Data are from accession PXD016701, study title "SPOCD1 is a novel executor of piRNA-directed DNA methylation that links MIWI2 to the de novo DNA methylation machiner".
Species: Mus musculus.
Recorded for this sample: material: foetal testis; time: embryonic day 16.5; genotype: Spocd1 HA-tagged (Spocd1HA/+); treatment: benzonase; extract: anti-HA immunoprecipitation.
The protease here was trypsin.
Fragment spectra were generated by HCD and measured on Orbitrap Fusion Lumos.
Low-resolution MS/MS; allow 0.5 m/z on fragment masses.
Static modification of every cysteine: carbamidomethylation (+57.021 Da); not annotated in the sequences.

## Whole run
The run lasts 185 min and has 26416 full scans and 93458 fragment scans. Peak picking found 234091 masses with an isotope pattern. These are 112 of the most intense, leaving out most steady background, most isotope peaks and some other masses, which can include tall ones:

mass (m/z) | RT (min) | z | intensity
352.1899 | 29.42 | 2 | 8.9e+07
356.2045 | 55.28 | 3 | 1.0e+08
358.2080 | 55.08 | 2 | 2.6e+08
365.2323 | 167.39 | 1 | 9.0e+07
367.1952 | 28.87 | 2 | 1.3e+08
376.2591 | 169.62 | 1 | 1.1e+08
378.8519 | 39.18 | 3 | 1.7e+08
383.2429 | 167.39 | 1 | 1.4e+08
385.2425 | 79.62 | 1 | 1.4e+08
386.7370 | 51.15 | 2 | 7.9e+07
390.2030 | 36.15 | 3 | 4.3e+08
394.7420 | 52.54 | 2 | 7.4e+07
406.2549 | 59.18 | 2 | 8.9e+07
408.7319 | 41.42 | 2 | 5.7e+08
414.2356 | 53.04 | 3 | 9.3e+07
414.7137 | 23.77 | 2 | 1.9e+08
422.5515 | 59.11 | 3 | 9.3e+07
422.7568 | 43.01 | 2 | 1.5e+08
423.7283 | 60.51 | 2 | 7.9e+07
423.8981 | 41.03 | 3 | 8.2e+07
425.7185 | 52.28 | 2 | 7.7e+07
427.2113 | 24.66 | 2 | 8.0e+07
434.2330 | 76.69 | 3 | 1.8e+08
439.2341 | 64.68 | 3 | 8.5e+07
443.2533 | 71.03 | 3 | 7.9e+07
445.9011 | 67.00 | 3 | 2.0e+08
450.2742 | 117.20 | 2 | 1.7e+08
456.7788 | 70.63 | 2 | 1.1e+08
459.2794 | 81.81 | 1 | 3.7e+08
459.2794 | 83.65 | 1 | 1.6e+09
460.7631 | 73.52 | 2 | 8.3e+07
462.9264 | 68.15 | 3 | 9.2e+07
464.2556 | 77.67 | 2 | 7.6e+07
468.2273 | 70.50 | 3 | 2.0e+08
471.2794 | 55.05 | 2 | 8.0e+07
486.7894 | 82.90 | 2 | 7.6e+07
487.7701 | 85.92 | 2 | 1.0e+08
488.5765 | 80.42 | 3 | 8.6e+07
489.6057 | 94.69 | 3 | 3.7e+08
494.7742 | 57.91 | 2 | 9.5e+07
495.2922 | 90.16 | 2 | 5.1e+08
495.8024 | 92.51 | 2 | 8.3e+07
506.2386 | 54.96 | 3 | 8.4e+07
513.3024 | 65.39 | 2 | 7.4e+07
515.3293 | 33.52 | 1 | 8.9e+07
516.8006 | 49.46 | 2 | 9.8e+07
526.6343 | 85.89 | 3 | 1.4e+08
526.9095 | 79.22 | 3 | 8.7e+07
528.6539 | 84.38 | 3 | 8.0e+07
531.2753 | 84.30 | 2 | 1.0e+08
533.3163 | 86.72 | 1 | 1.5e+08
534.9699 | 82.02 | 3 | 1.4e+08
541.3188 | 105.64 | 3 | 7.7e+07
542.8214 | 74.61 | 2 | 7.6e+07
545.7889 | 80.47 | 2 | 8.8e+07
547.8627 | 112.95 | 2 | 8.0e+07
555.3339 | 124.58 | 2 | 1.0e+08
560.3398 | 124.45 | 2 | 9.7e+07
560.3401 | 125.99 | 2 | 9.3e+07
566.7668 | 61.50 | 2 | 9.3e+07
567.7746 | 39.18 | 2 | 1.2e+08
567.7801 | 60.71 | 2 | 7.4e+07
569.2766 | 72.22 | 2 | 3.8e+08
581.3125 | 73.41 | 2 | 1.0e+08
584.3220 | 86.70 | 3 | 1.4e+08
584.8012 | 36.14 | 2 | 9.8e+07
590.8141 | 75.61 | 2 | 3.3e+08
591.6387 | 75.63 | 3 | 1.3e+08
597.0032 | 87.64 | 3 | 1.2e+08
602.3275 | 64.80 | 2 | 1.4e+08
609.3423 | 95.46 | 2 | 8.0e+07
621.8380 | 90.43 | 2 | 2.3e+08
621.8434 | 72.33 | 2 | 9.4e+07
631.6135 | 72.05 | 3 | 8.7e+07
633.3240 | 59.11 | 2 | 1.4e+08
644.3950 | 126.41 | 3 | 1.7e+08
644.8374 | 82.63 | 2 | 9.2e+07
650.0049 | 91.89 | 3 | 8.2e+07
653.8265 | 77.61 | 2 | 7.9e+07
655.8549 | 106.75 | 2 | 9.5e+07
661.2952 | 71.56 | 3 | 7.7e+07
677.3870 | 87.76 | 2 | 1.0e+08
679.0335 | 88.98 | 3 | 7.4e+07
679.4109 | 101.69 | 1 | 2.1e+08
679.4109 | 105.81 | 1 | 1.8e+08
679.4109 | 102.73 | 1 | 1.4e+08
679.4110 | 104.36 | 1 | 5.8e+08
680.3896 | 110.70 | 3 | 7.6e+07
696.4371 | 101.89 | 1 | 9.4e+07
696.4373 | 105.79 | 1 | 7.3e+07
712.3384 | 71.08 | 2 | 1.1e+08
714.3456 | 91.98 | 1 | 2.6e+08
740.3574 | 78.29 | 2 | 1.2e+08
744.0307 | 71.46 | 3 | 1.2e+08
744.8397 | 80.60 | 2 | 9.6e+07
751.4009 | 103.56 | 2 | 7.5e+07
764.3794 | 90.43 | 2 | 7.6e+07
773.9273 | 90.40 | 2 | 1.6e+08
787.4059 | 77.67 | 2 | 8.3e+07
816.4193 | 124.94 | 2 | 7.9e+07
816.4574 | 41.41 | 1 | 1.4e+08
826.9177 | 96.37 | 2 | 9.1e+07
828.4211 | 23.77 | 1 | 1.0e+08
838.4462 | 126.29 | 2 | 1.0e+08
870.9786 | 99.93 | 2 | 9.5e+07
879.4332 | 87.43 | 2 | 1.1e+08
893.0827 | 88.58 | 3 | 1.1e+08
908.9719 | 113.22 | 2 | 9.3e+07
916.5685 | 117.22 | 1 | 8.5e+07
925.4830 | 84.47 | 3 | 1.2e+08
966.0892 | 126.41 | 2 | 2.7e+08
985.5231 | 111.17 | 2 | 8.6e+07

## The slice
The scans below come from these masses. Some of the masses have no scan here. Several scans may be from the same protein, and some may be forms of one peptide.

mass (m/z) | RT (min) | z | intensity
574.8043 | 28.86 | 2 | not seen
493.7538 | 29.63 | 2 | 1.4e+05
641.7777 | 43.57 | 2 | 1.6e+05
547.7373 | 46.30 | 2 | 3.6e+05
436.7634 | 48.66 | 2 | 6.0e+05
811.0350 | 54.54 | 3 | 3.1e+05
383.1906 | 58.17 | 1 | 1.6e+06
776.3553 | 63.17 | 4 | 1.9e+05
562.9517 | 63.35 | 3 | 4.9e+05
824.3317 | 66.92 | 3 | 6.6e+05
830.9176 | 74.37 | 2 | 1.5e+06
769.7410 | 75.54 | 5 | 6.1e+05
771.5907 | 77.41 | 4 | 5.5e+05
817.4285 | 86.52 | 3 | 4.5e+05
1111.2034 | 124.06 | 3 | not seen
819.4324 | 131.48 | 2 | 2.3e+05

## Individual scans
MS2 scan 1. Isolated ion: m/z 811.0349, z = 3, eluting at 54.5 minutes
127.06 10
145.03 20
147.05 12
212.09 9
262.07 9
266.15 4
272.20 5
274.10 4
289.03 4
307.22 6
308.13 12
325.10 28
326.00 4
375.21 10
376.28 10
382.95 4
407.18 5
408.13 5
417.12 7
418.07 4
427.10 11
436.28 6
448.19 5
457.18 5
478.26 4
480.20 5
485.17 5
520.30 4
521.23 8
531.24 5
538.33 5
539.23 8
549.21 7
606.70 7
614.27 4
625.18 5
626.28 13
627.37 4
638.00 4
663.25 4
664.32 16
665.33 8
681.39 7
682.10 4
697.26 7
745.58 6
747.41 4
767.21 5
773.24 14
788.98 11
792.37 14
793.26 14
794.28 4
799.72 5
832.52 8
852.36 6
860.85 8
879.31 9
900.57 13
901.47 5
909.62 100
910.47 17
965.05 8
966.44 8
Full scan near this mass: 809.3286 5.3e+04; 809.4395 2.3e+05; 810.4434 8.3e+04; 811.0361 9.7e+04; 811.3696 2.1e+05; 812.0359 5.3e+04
Peak assignments: 274.10 y2; 448.19 y4; 792.37 y8; 879.31 y9; 966.44 y10; 638.00 y14++; 681.39 y15++; 788.98 y18++; 832.52 y19++; 860.85 y20++; 909.62 y21++; 773.24 y25+++; 212.09 b2; 325.10 b3; 485.17 b4; 614.27 b5; 900.57 y21-H2O++; 307.22 b3-H2O; 308.13 b3-NH3; 457.18 a4
Potential peptides:
#1 NPLCEPGSSGASGGGHSSSASVSSVR | 0.99

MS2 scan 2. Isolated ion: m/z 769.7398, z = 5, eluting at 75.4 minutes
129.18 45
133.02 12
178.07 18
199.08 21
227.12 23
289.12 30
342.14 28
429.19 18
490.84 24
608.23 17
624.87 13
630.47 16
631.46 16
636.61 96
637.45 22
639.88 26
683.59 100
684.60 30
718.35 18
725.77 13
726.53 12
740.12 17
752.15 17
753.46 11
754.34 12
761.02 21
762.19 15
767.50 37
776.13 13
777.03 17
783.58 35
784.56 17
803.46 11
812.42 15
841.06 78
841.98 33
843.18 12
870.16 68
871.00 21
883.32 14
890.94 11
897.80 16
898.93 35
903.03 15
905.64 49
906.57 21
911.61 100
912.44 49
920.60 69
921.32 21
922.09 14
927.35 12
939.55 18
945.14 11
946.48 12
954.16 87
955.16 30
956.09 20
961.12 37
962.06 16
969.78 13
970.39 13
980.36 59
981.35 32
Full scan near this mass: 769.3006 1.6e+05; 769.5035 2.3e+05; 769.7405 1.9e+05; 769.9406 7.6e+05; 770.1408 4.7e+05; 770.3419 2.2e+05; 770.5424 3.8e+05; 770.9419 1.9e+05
Peak assignments: 883.32 y6; 980.36 y7; 490.84 y7++; 639.88 y10++; 683.59 y11++; 740.12 y12++; 783.58 y13++; 841.06 y14++; 905.64 y15++; 954.16 y16++; 636.61 y16+++; 289.12 b2; 718.35 b12++; 812.42 b14++; 870.16 b15++; 920.60 b16++; 969.78 b17++; 961.12 b17-H2O++; 133.02 a1; 981.35 y7 isotope
Potential peptides:
#1 CQPGYRGDGFHCTSDTVPEDSISGLKPCEYQQR | 0.99

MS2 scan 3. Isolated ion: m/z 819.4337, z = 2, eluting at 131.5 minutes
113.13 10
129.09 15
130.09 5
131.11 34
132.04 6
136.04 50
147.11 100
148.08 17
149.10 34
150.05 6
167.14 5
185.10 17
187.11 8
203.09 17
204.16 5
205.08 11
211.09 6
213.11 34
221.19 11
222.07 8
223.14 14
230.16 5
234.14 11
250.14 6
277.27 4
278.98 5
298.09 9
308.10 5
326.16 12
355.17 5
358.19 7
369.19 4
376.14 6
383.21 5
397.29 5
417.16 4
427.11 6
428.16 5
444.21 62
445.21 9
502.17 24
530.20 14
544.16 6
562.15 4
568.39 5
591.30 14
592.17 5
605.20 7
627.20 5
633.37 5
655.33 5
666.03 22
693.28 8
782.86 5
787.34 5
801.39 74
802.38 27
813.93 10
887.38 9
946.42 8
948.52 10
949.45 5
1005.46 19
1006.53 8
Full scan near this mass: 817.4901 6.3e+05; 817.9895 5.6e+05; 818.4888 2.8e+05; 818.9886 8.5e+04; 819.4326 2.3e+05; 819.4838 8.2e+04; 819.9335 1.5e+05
Peak assignments: 147.11 y1; 234.14 y2; 444.21 y4; 591.30 y5; 801.39 y7; 948.52 y8; 1005.46 y9; 666.03 y12++; 308.10 b3; 633.37 b6; 129.09 y1-H2O; 427.11 y4-NH3; 502.17 b5-H2O; 605.20 a6; 136.04 imm. Y; 445.21 y4 isotope; 592.17 y5 isotope; 802.38 y7 isotope; 949.45 y8 isotope; 1006.53 y9 isotope
Potential peptides:
#1 SGYPDIGFPLFPLSK | 0.95

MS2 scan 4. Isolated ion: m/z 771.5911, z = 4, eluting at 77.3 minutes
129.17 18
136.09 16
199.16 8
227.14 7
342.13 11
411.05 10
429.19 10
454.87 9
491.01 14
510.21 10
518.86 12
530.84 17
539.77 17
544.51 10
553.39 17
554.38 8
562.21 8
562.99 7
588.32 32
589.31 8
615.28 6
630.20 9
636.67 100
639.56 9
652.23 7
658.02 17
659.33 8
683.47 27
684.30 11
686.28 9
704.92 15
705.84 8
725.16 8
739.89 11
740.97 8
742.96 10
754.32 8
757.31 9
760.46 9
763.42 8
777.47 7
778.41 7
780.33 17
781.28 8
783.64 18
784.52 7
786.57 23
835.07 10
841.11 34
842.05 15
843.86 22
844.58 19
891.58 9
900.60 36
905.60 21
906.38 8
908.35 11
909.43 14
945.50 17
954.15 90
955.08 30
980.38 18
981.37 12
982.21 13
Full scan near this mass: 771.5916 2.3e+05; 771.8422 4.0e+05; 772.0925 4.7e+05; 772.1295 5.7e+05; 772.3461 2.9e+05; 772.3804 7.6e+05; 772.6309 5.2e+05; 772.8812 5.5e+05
Relative to scan 2, the neutral mass is about 761.33 Da lighter. Recurring here: scan 2's y7++, y11++, y12++, y13++, y14++, y15++, y16++ and y16+++. Moved by the same mass, divided by the ion's charge: scan 2's b16++ to 539.77 (b10++ here).
Peak assignments: 980.38 y7; 491.01 y7++; 683.47 y11++; 739.89 y12++; 783.64 y13++; 841.11 y14++; 905.60 y15++; 954.15 y16++; 636.67 y16+++; 539.77 b10++; 757.31 b7-H2O; 136.09 imm. Y; 981.37 y7 isotope
Potential peptides:
#1 GDGFHCTSDTVPEDSISGLKPCEYQQR | 0.90

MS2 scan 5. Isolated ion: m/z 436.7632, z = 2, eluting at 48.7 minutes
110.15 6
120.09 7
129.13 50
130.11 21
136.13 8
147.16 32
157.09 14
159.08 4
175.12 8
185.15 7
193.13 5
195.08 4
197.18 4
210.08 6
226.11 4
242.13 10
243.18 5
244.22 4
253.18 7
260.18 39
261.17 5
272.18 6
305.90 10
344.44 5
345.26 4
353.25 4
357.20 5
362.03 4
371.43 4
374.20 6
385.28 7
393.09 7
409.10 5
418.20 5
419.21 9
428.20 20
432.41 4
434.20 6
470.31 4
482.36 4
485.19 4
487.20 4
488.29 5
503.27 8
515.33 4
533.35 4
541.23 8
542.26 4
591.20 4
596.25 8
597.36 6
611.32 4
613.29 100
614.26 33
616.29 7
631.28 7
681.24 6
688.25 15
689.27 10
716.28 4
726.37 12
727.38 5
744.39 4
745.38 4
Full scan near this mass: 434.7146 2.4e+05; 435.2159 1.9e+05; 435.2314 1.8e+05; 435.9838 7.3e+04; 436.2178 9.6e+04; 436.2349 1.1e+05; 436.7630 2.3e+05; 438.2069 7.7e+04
Peak assignments: 147.16 y1; 260.18 y2; 374.20 y3; 503.27 y4; 631.28 y5; 744.39 y6; 242.13 b2; 613.29 b5; 726.37 b6; 129.13 y1-H2O; 357.20 y3-NH3; 485.19 y4-H2O; 353.25 b3-NH3; 596.25 b5-NH3; 614.26 b5 isotope
Potential peptides:
#1 KLQENLK | 0.99

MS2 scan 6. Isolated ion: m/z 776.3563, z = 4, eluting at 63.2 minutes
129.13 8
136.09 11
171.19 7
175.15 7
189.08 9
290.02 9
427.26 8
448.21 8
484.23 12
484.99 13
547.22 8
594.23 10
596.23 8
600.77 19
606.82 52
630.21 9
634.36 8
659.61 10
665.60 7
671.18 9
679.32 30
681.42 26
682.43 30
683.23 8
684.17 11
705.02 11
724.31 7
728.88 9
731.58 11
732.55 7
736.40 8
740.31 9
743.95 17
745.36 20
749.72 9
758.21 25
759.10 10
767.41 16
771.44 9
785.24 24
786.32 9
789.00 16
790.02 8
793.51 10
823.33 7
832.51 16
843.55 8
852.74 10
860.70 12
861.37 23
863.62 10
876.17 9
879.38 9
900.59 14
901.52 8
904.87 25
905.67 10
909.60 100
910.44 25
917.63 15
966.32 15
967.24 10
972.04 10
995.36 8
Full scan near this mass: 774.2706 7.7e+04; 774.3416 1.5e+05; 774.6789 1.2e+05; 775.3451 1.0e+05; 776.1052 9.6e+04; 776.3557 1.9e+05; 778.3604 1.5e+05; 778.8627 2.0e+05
Peak assignments: 175.15 y1; 448.21 y4; 547.22 y5; 634.36 y6; 879.38 y9; 966.32 y10; 681.42 y15++; 745.36 y17++; 789.00 y18++; 832.51 y19++; 860.70 y20++; 909.60 y21++; 606.82 y21+++; 917.63 y28+++; 189.08 b2; 671.18 b5; 785.24 b6; 995.36 b8; 136.09 imm. Y; 786.32 b6 isotope; 967.24 y10 isotope
Potential peptides:
#1 TSYYRNPLCEPGSSGASGGGHSSSASVSSVR with an M+1 precursor | 0.99

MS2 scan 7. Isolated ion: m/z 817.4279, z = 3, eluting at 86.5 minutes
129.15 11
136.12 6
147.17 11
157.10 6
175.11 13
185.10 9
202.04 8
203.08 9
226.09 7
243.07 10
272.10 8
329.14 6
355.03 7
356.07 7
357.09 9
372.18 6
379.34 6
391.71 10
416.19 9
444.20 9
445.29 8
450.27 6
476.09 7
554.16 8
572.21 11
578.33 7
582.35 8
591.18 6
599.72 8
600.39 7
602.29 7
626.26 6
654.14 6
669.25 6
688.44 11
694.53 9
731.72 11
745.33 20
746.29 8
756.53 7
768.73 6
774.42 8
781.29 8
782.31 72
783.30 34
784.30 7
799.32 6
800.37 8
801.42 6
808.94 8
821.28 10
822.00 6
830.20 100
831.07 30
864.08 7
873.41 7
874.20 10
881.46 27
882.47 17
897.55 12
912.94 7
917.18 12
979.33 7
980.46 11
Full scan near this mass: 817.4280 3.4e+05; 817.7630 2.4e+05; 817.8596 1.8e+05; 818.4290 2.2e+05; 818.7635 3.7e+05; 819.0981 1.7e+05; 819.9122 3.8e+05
Peak assignments: 147.17 y1; 444.20 y3; 572.21 y4; 782.31 y6; 391.71 y6++; 881.46 y7; 980.46 y8; 781.29 y14++; 830.20 y15++; 873.41 y16++; 917.18 y17++; 203.08 b2; 129.15 y1-H2O; 185.10 b2-H2O; 272.10 b3-H2O; 329.14 b4-H2O; 774.42 b9-H2O; 175.11 a2; 783.30 y6 isotope; 882.47 y7 isotope
Potential peptides:
#1 TTSGTGLSSPPLAAQTVVPLQHCK | 0.90

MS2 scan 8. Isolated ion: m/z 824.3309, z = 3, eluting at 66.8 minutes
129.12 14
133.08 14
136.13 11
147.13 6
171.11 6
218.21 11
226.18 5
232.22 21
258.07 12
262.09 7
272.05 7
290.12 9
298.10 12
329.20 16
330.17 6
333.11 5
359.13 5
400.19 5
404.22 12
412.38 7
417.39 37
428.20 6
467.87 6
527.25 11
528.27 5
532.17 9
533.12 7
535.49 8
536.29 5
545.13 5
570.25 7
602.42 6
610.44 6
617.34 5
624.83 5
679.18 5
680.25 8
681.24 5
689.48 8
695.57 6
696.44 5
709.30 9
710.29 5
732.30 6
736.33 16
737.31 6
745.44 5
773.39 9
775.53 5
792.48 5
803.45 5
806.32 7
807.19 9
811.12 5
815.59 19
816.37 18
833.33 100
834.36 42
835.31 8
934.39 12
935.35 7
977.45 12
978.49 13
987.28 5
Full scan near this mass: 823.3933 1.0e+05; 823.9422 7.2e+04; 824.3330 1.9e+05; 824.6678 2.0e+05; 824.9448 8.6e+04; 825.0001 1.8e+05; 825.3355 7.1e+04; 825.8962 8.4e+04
Peak assignments: 232.22 y2; 404.22 y4; 532.17 y5; 736.33 y7; 833.33 y8; 417.39 y8++; 934.39 y9; 298.10 b2; 709.30 b7; 624.83 b11++; 689.48 b12++; 329.20 y3-H2O; 806.32 b8-H2O; 680.25 b12-H2O++; 133.08 a1; 136.13 imm. Y; 710.29 b7 isotope; 737.31 y7 isotope; 834.36 y8 isotope; 935.35 y9 isotope
Potential peptides:
#1 CHPGTGVDYTCECTPGFQGDGR | 0.99

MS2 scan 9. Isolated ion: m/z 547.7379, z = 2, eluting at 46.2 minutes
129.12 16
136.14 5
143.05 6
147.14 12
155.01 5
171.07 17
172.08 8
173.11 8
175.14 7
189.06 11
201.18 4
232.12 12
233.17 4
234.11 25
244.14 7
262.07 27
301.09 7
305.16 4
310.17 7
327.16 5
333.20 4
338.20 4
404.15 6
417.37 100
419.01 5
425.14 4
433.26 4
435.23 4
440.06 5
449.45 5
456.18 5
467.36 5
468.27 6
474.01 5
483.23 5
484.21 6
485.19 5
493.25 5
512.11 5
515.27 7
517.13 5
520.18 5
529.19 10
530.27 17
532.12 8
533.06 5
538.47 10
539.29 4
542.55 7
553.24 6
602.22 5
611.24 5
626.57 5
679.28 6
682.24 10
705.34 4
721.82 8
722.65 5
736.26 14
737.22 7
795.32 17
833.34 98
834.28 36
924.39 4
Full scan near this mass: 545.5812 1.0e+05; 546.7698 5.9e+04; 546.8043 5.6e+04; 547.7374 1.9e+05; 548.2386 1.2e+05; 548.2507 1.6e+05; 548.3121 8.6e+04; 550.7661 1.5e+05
Relative to scan 8, the neutral mass is about 1376.51 Da lighter. Shared peaks include scan 8's y2, y4, y7, y8 and y8++.
Peak assignments: 175.14 y1; 232.12 y2; 404.15 y4; 679.28 y6; 736.26 y7; 833.34 y8; 417.37 y8++; 262.07 b2; 515.27 y5-NH3; 244.14 b2-H2O; 234.11 a2; 538.47 parent-H2O++; 737.22 y7 isotope; 834.28 y8 isotope
Potential peptides:
#1 CTPGFQGDGR | 0.99

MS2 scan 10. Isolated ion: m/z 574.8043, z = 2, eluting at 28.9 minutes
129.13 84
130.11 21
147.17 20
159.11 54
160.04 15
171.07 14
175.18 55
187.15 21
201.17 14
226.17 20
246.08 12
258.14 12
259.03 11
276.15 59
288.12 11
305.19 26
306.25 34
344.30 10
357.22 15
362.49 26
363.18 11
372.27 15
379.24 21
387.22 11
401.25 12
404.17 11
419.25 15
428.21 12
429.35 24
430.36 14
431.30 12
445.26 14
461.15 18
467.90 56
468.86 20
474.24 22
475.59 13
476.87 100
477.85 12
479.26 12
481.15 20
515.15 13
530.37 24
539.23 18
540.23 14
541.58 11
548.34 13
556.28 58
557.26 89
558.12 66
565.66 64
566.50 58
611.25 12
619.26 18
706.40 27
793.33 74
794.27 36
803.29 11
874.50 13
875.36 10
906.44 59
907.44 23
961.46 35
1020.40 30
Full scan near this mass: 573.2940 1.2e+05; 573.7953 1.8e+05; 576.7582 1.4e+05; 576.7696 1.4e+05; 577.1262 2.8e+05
Peak assignments: 175.18 y1; 246.08 y2; 461.15 y4; 548.34 y5; 619.26 y6; 706.40 y7; 793.33 y8; 906.44 y9; 1020.40 y10; 530.37 b5; 226.17 b2-NH3; 565.66 parent-H2O++; 794.27 y8 isotope; 907.44 y9 isotope
Potential peptides:
#1 KNLSSASQSAR | 0.99

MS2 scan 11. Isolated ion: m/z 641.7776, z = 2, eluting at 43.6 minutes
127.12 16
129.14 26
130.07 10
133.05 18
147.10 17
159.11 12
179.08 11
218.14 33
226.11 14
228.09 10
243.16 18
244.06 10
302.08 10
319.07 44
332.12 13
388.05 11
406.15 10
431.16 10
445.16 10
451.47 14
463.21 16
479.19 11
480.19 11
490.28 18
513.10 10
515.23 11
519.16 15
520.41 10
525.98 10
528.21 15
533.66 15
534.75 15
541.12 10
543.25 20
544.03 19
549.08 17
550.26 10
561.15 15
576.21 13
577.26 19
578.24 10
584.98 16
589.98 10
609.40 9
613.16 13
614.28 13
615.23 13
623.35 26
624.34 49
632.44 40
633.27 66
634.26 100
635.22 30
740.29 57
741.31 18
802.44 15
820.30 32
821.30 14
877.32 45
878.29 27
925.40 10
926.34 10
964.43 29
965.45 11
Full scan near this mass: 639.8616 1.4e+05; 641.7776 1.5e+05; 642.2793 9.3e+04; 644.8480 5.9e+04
Peak assignments: 147.10 y1; 218.14 y2; 332.12 y3; 490.28 y5; 577.26 y6; 634.26 y7; 820.30 y8; 877.32 y9; 964.43 y10; 319.07 b3; 406.15 b4; 463.21 b5; 388.05 b4-H2O; 445.16 b5-H2O; 133.05 a1; 632.44 parent-H2O++; 159.11 imm. W; 635.22 y7 isotope; 821.30 y8 isotope; 878.29 y9 isotope; 965.45 y10 isotope
Potential peptides:
#1 CGTSGWGSGTNAK | 0.98

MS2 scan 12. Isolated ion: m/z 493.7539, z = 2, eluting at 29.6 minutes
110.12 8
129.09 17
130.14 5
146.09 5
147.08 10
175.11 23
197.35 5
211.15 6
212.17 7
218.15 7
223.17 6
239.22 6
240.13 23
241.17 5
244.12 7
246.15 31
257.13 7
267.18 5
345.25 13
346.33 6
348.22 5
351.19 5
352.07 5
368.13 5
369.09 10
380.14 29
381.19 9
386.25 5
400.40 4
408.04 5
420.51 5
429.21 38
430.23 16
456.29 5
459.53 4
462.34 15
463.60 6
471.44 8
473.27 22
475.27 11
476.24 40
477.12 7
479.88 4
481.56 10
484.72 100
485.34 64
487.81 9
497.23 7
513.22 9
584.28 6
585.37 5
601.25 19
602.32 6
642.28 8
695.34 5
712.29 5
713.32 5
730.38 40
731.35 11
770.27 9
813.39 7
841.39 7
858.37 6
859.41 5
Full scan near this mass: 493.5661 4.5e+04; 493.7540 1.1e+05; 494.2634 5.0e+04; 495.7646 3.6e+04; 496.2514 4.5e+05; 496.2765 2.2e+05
Peak assignments: 175.11 y1; 246.15 y2; 345.25 y3; 473.27 y4; 601.25 y5; 730.38 y6; 858.37 y7; 257.13 b2; 386.25 b3; 642.28 b5; 456.29 y4-NH3; 584.28 y5-NH3; 712.29 y6-H2O; 841.39 y7-NH3; 239.22 b2-H2O; 240.13 b2-NH3; 368.13 b3-H2O; 369.09 b3-NH3; 497.23 b4-NH3; 484.72 parent-H2O++; 602.32 y5 isotope; 731.35 y6 isotope
Potential peptides:
#1 QQEQQVAR | 0.99

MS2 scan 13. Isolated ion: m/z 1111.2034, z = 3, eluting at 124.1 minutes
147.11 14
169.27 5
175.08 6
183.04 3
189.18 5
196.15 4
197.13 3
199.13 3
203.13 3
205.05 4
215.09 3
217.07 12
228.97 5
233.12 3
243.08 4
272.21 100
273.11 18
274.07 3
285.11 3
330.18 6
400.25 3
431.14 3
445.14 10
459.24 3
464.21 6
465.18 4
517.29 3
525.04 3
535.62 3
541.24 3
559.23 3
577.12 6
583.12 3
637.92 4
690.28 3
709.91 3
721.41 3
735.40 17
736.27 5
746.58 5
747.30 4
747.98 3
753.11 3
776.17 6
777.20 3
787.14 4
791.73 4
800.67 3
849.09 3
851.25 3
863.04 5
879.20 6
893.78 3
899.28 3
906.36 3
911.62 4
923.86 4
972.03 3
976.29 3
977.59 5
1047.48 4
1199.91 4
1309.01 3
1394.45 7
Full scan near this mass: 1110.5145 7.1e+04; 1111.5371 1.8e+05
Peak assignments: 175.08 y1; 272.21 y2; 541.24 y5; 735.40 y7; 1047.48 y11; 747.30 y15++; 217.07 b2; 330.18 b3; 445.14 b4; 199.13 b2-H2O; 189.18 a2; 736.27 y7 isotope
Potential peptides:
#1 SELDVGNFAEEFTRLEPVYSPAGSPPPGDPR with an M+1 precursor | 0.90

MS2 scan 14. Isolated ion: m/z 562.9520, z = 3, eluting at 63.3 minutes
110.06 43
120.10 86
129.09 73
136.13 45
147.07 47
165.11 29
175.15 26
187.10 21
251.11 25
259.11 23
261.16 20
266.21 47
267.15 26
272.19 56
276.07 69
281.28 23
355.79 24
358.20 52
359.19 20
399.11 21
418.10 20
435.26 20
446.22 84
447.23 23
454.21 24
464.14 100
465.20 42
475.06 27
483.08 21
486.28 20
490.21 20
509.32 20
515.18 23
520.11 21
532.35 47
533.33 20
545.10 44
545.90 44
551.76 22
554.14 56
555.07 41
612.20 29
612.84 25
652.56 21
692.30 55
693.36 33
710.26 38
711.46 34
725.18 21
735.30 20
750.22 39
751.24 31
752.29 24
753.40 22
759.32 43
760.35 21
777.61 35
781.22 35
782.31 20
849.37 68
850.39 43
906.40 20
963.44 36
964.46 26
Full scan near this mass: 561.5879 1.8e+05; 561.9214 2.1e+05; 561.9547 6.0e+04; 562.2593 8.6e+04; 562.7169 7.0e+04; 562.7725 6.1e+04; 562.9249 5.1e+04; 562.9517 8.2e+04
Peak assignments: 147.07 y1; 261.16 y2; 358.20 y3; 486.28 y4; 759.32 y6; 906.40 y7; 454.21 y7++; 963.44 y8; 612.20 y10++; 266.21 b3; 464.14 b5; 281.28 b6++; 781.22 b8; 545.10 b10++; 129.09 y1-H2O; 446.22 b5-H2O; 110.06 imm. H; 120.10 imm. F; 136.13 imm. Y; 447.23 b5-H2O isotope; 465.20 b5 isotope; 760.35 y6 isotope; 782.31 b8 isotope; 964.46 y8 isotope
Potential peptides:
#1 HGAPTPYGFCLKPNK | 0.99

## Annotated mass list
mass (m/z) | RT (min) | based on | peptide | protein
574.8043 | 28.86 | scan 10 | KNLSSASQSAR | Cep131
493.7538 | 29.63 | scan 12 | QQEQQVAR | Tnrc6c
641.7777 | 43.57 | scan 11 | CGTSGWGSGTNAK | Tnrc6c
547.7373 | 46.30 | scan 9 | CTPGFQGDGR | Nid2
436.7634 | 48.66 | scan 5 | KLQENLK | Ube2o
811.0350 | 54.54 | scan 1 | NPLCEPGSSGASGGGHSSSASVSSVR | Tmem39b
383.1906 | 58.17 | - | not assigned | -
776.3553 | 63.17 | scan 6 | TSYYRNPLCEPGSSGASGGGHSSSASVSSVR with an M+1 precursor | Tmem39b
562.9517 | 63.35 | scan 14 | HGAPTPYGFCLKPNK | Grb14
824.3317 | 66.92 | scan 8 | CHPGTGVDYTCECTPGFQGDGR | Nid2
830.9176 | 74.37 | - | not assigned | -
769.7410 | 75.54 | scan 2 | CQPGYRGDGFHCTSDTVPEDSISGLKPCEYQQR | Nid2
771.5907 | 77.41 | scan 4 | GDGFHCTSDTVPEDSISGLKPCEYQQR | Nid2
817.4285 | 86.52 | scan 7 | TTSGTGLSSPPLAAQTVVPLQHCK | Tmem39b
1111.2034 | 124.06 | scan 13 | SELDVGNFAEEFTRLEPVYSPAGSPPPGDPR with an M+1 precursor | Rps6ka4
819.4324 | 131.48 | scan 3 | SGYPDIGFPLFPLSK | Ube2o

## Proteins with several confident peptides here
- Scans 1, 6 and 7: 3 peptides of Transmembrane protein 39B (Tmem39b, Q810L4). These scans cover residues 10-40 and 45-68 of its 492 residues.
- Scans 2, 4, 8 and 9: 4 peptides of Nidogen-2 (Nid2, O88322). These scans cover residues 799-820 and 941-973 of its 1403 residues.
- Scans 3 and 5: 2 peptides of (E3-independent) E2 ubiquitin-conjugating enzyme UBE2O (Ube2o, Q6ZPJ3). These scans cover residues 856-862 and 1245-1259 of its 1288 residues.
- Scans 11 and 12: 2 peptides of Trinucleotide repeat-containing gene 6C protein (Tnrc6c, Q3UHC0). These scans cover residues 636-648 and 1183-1190 of its 1690 residues.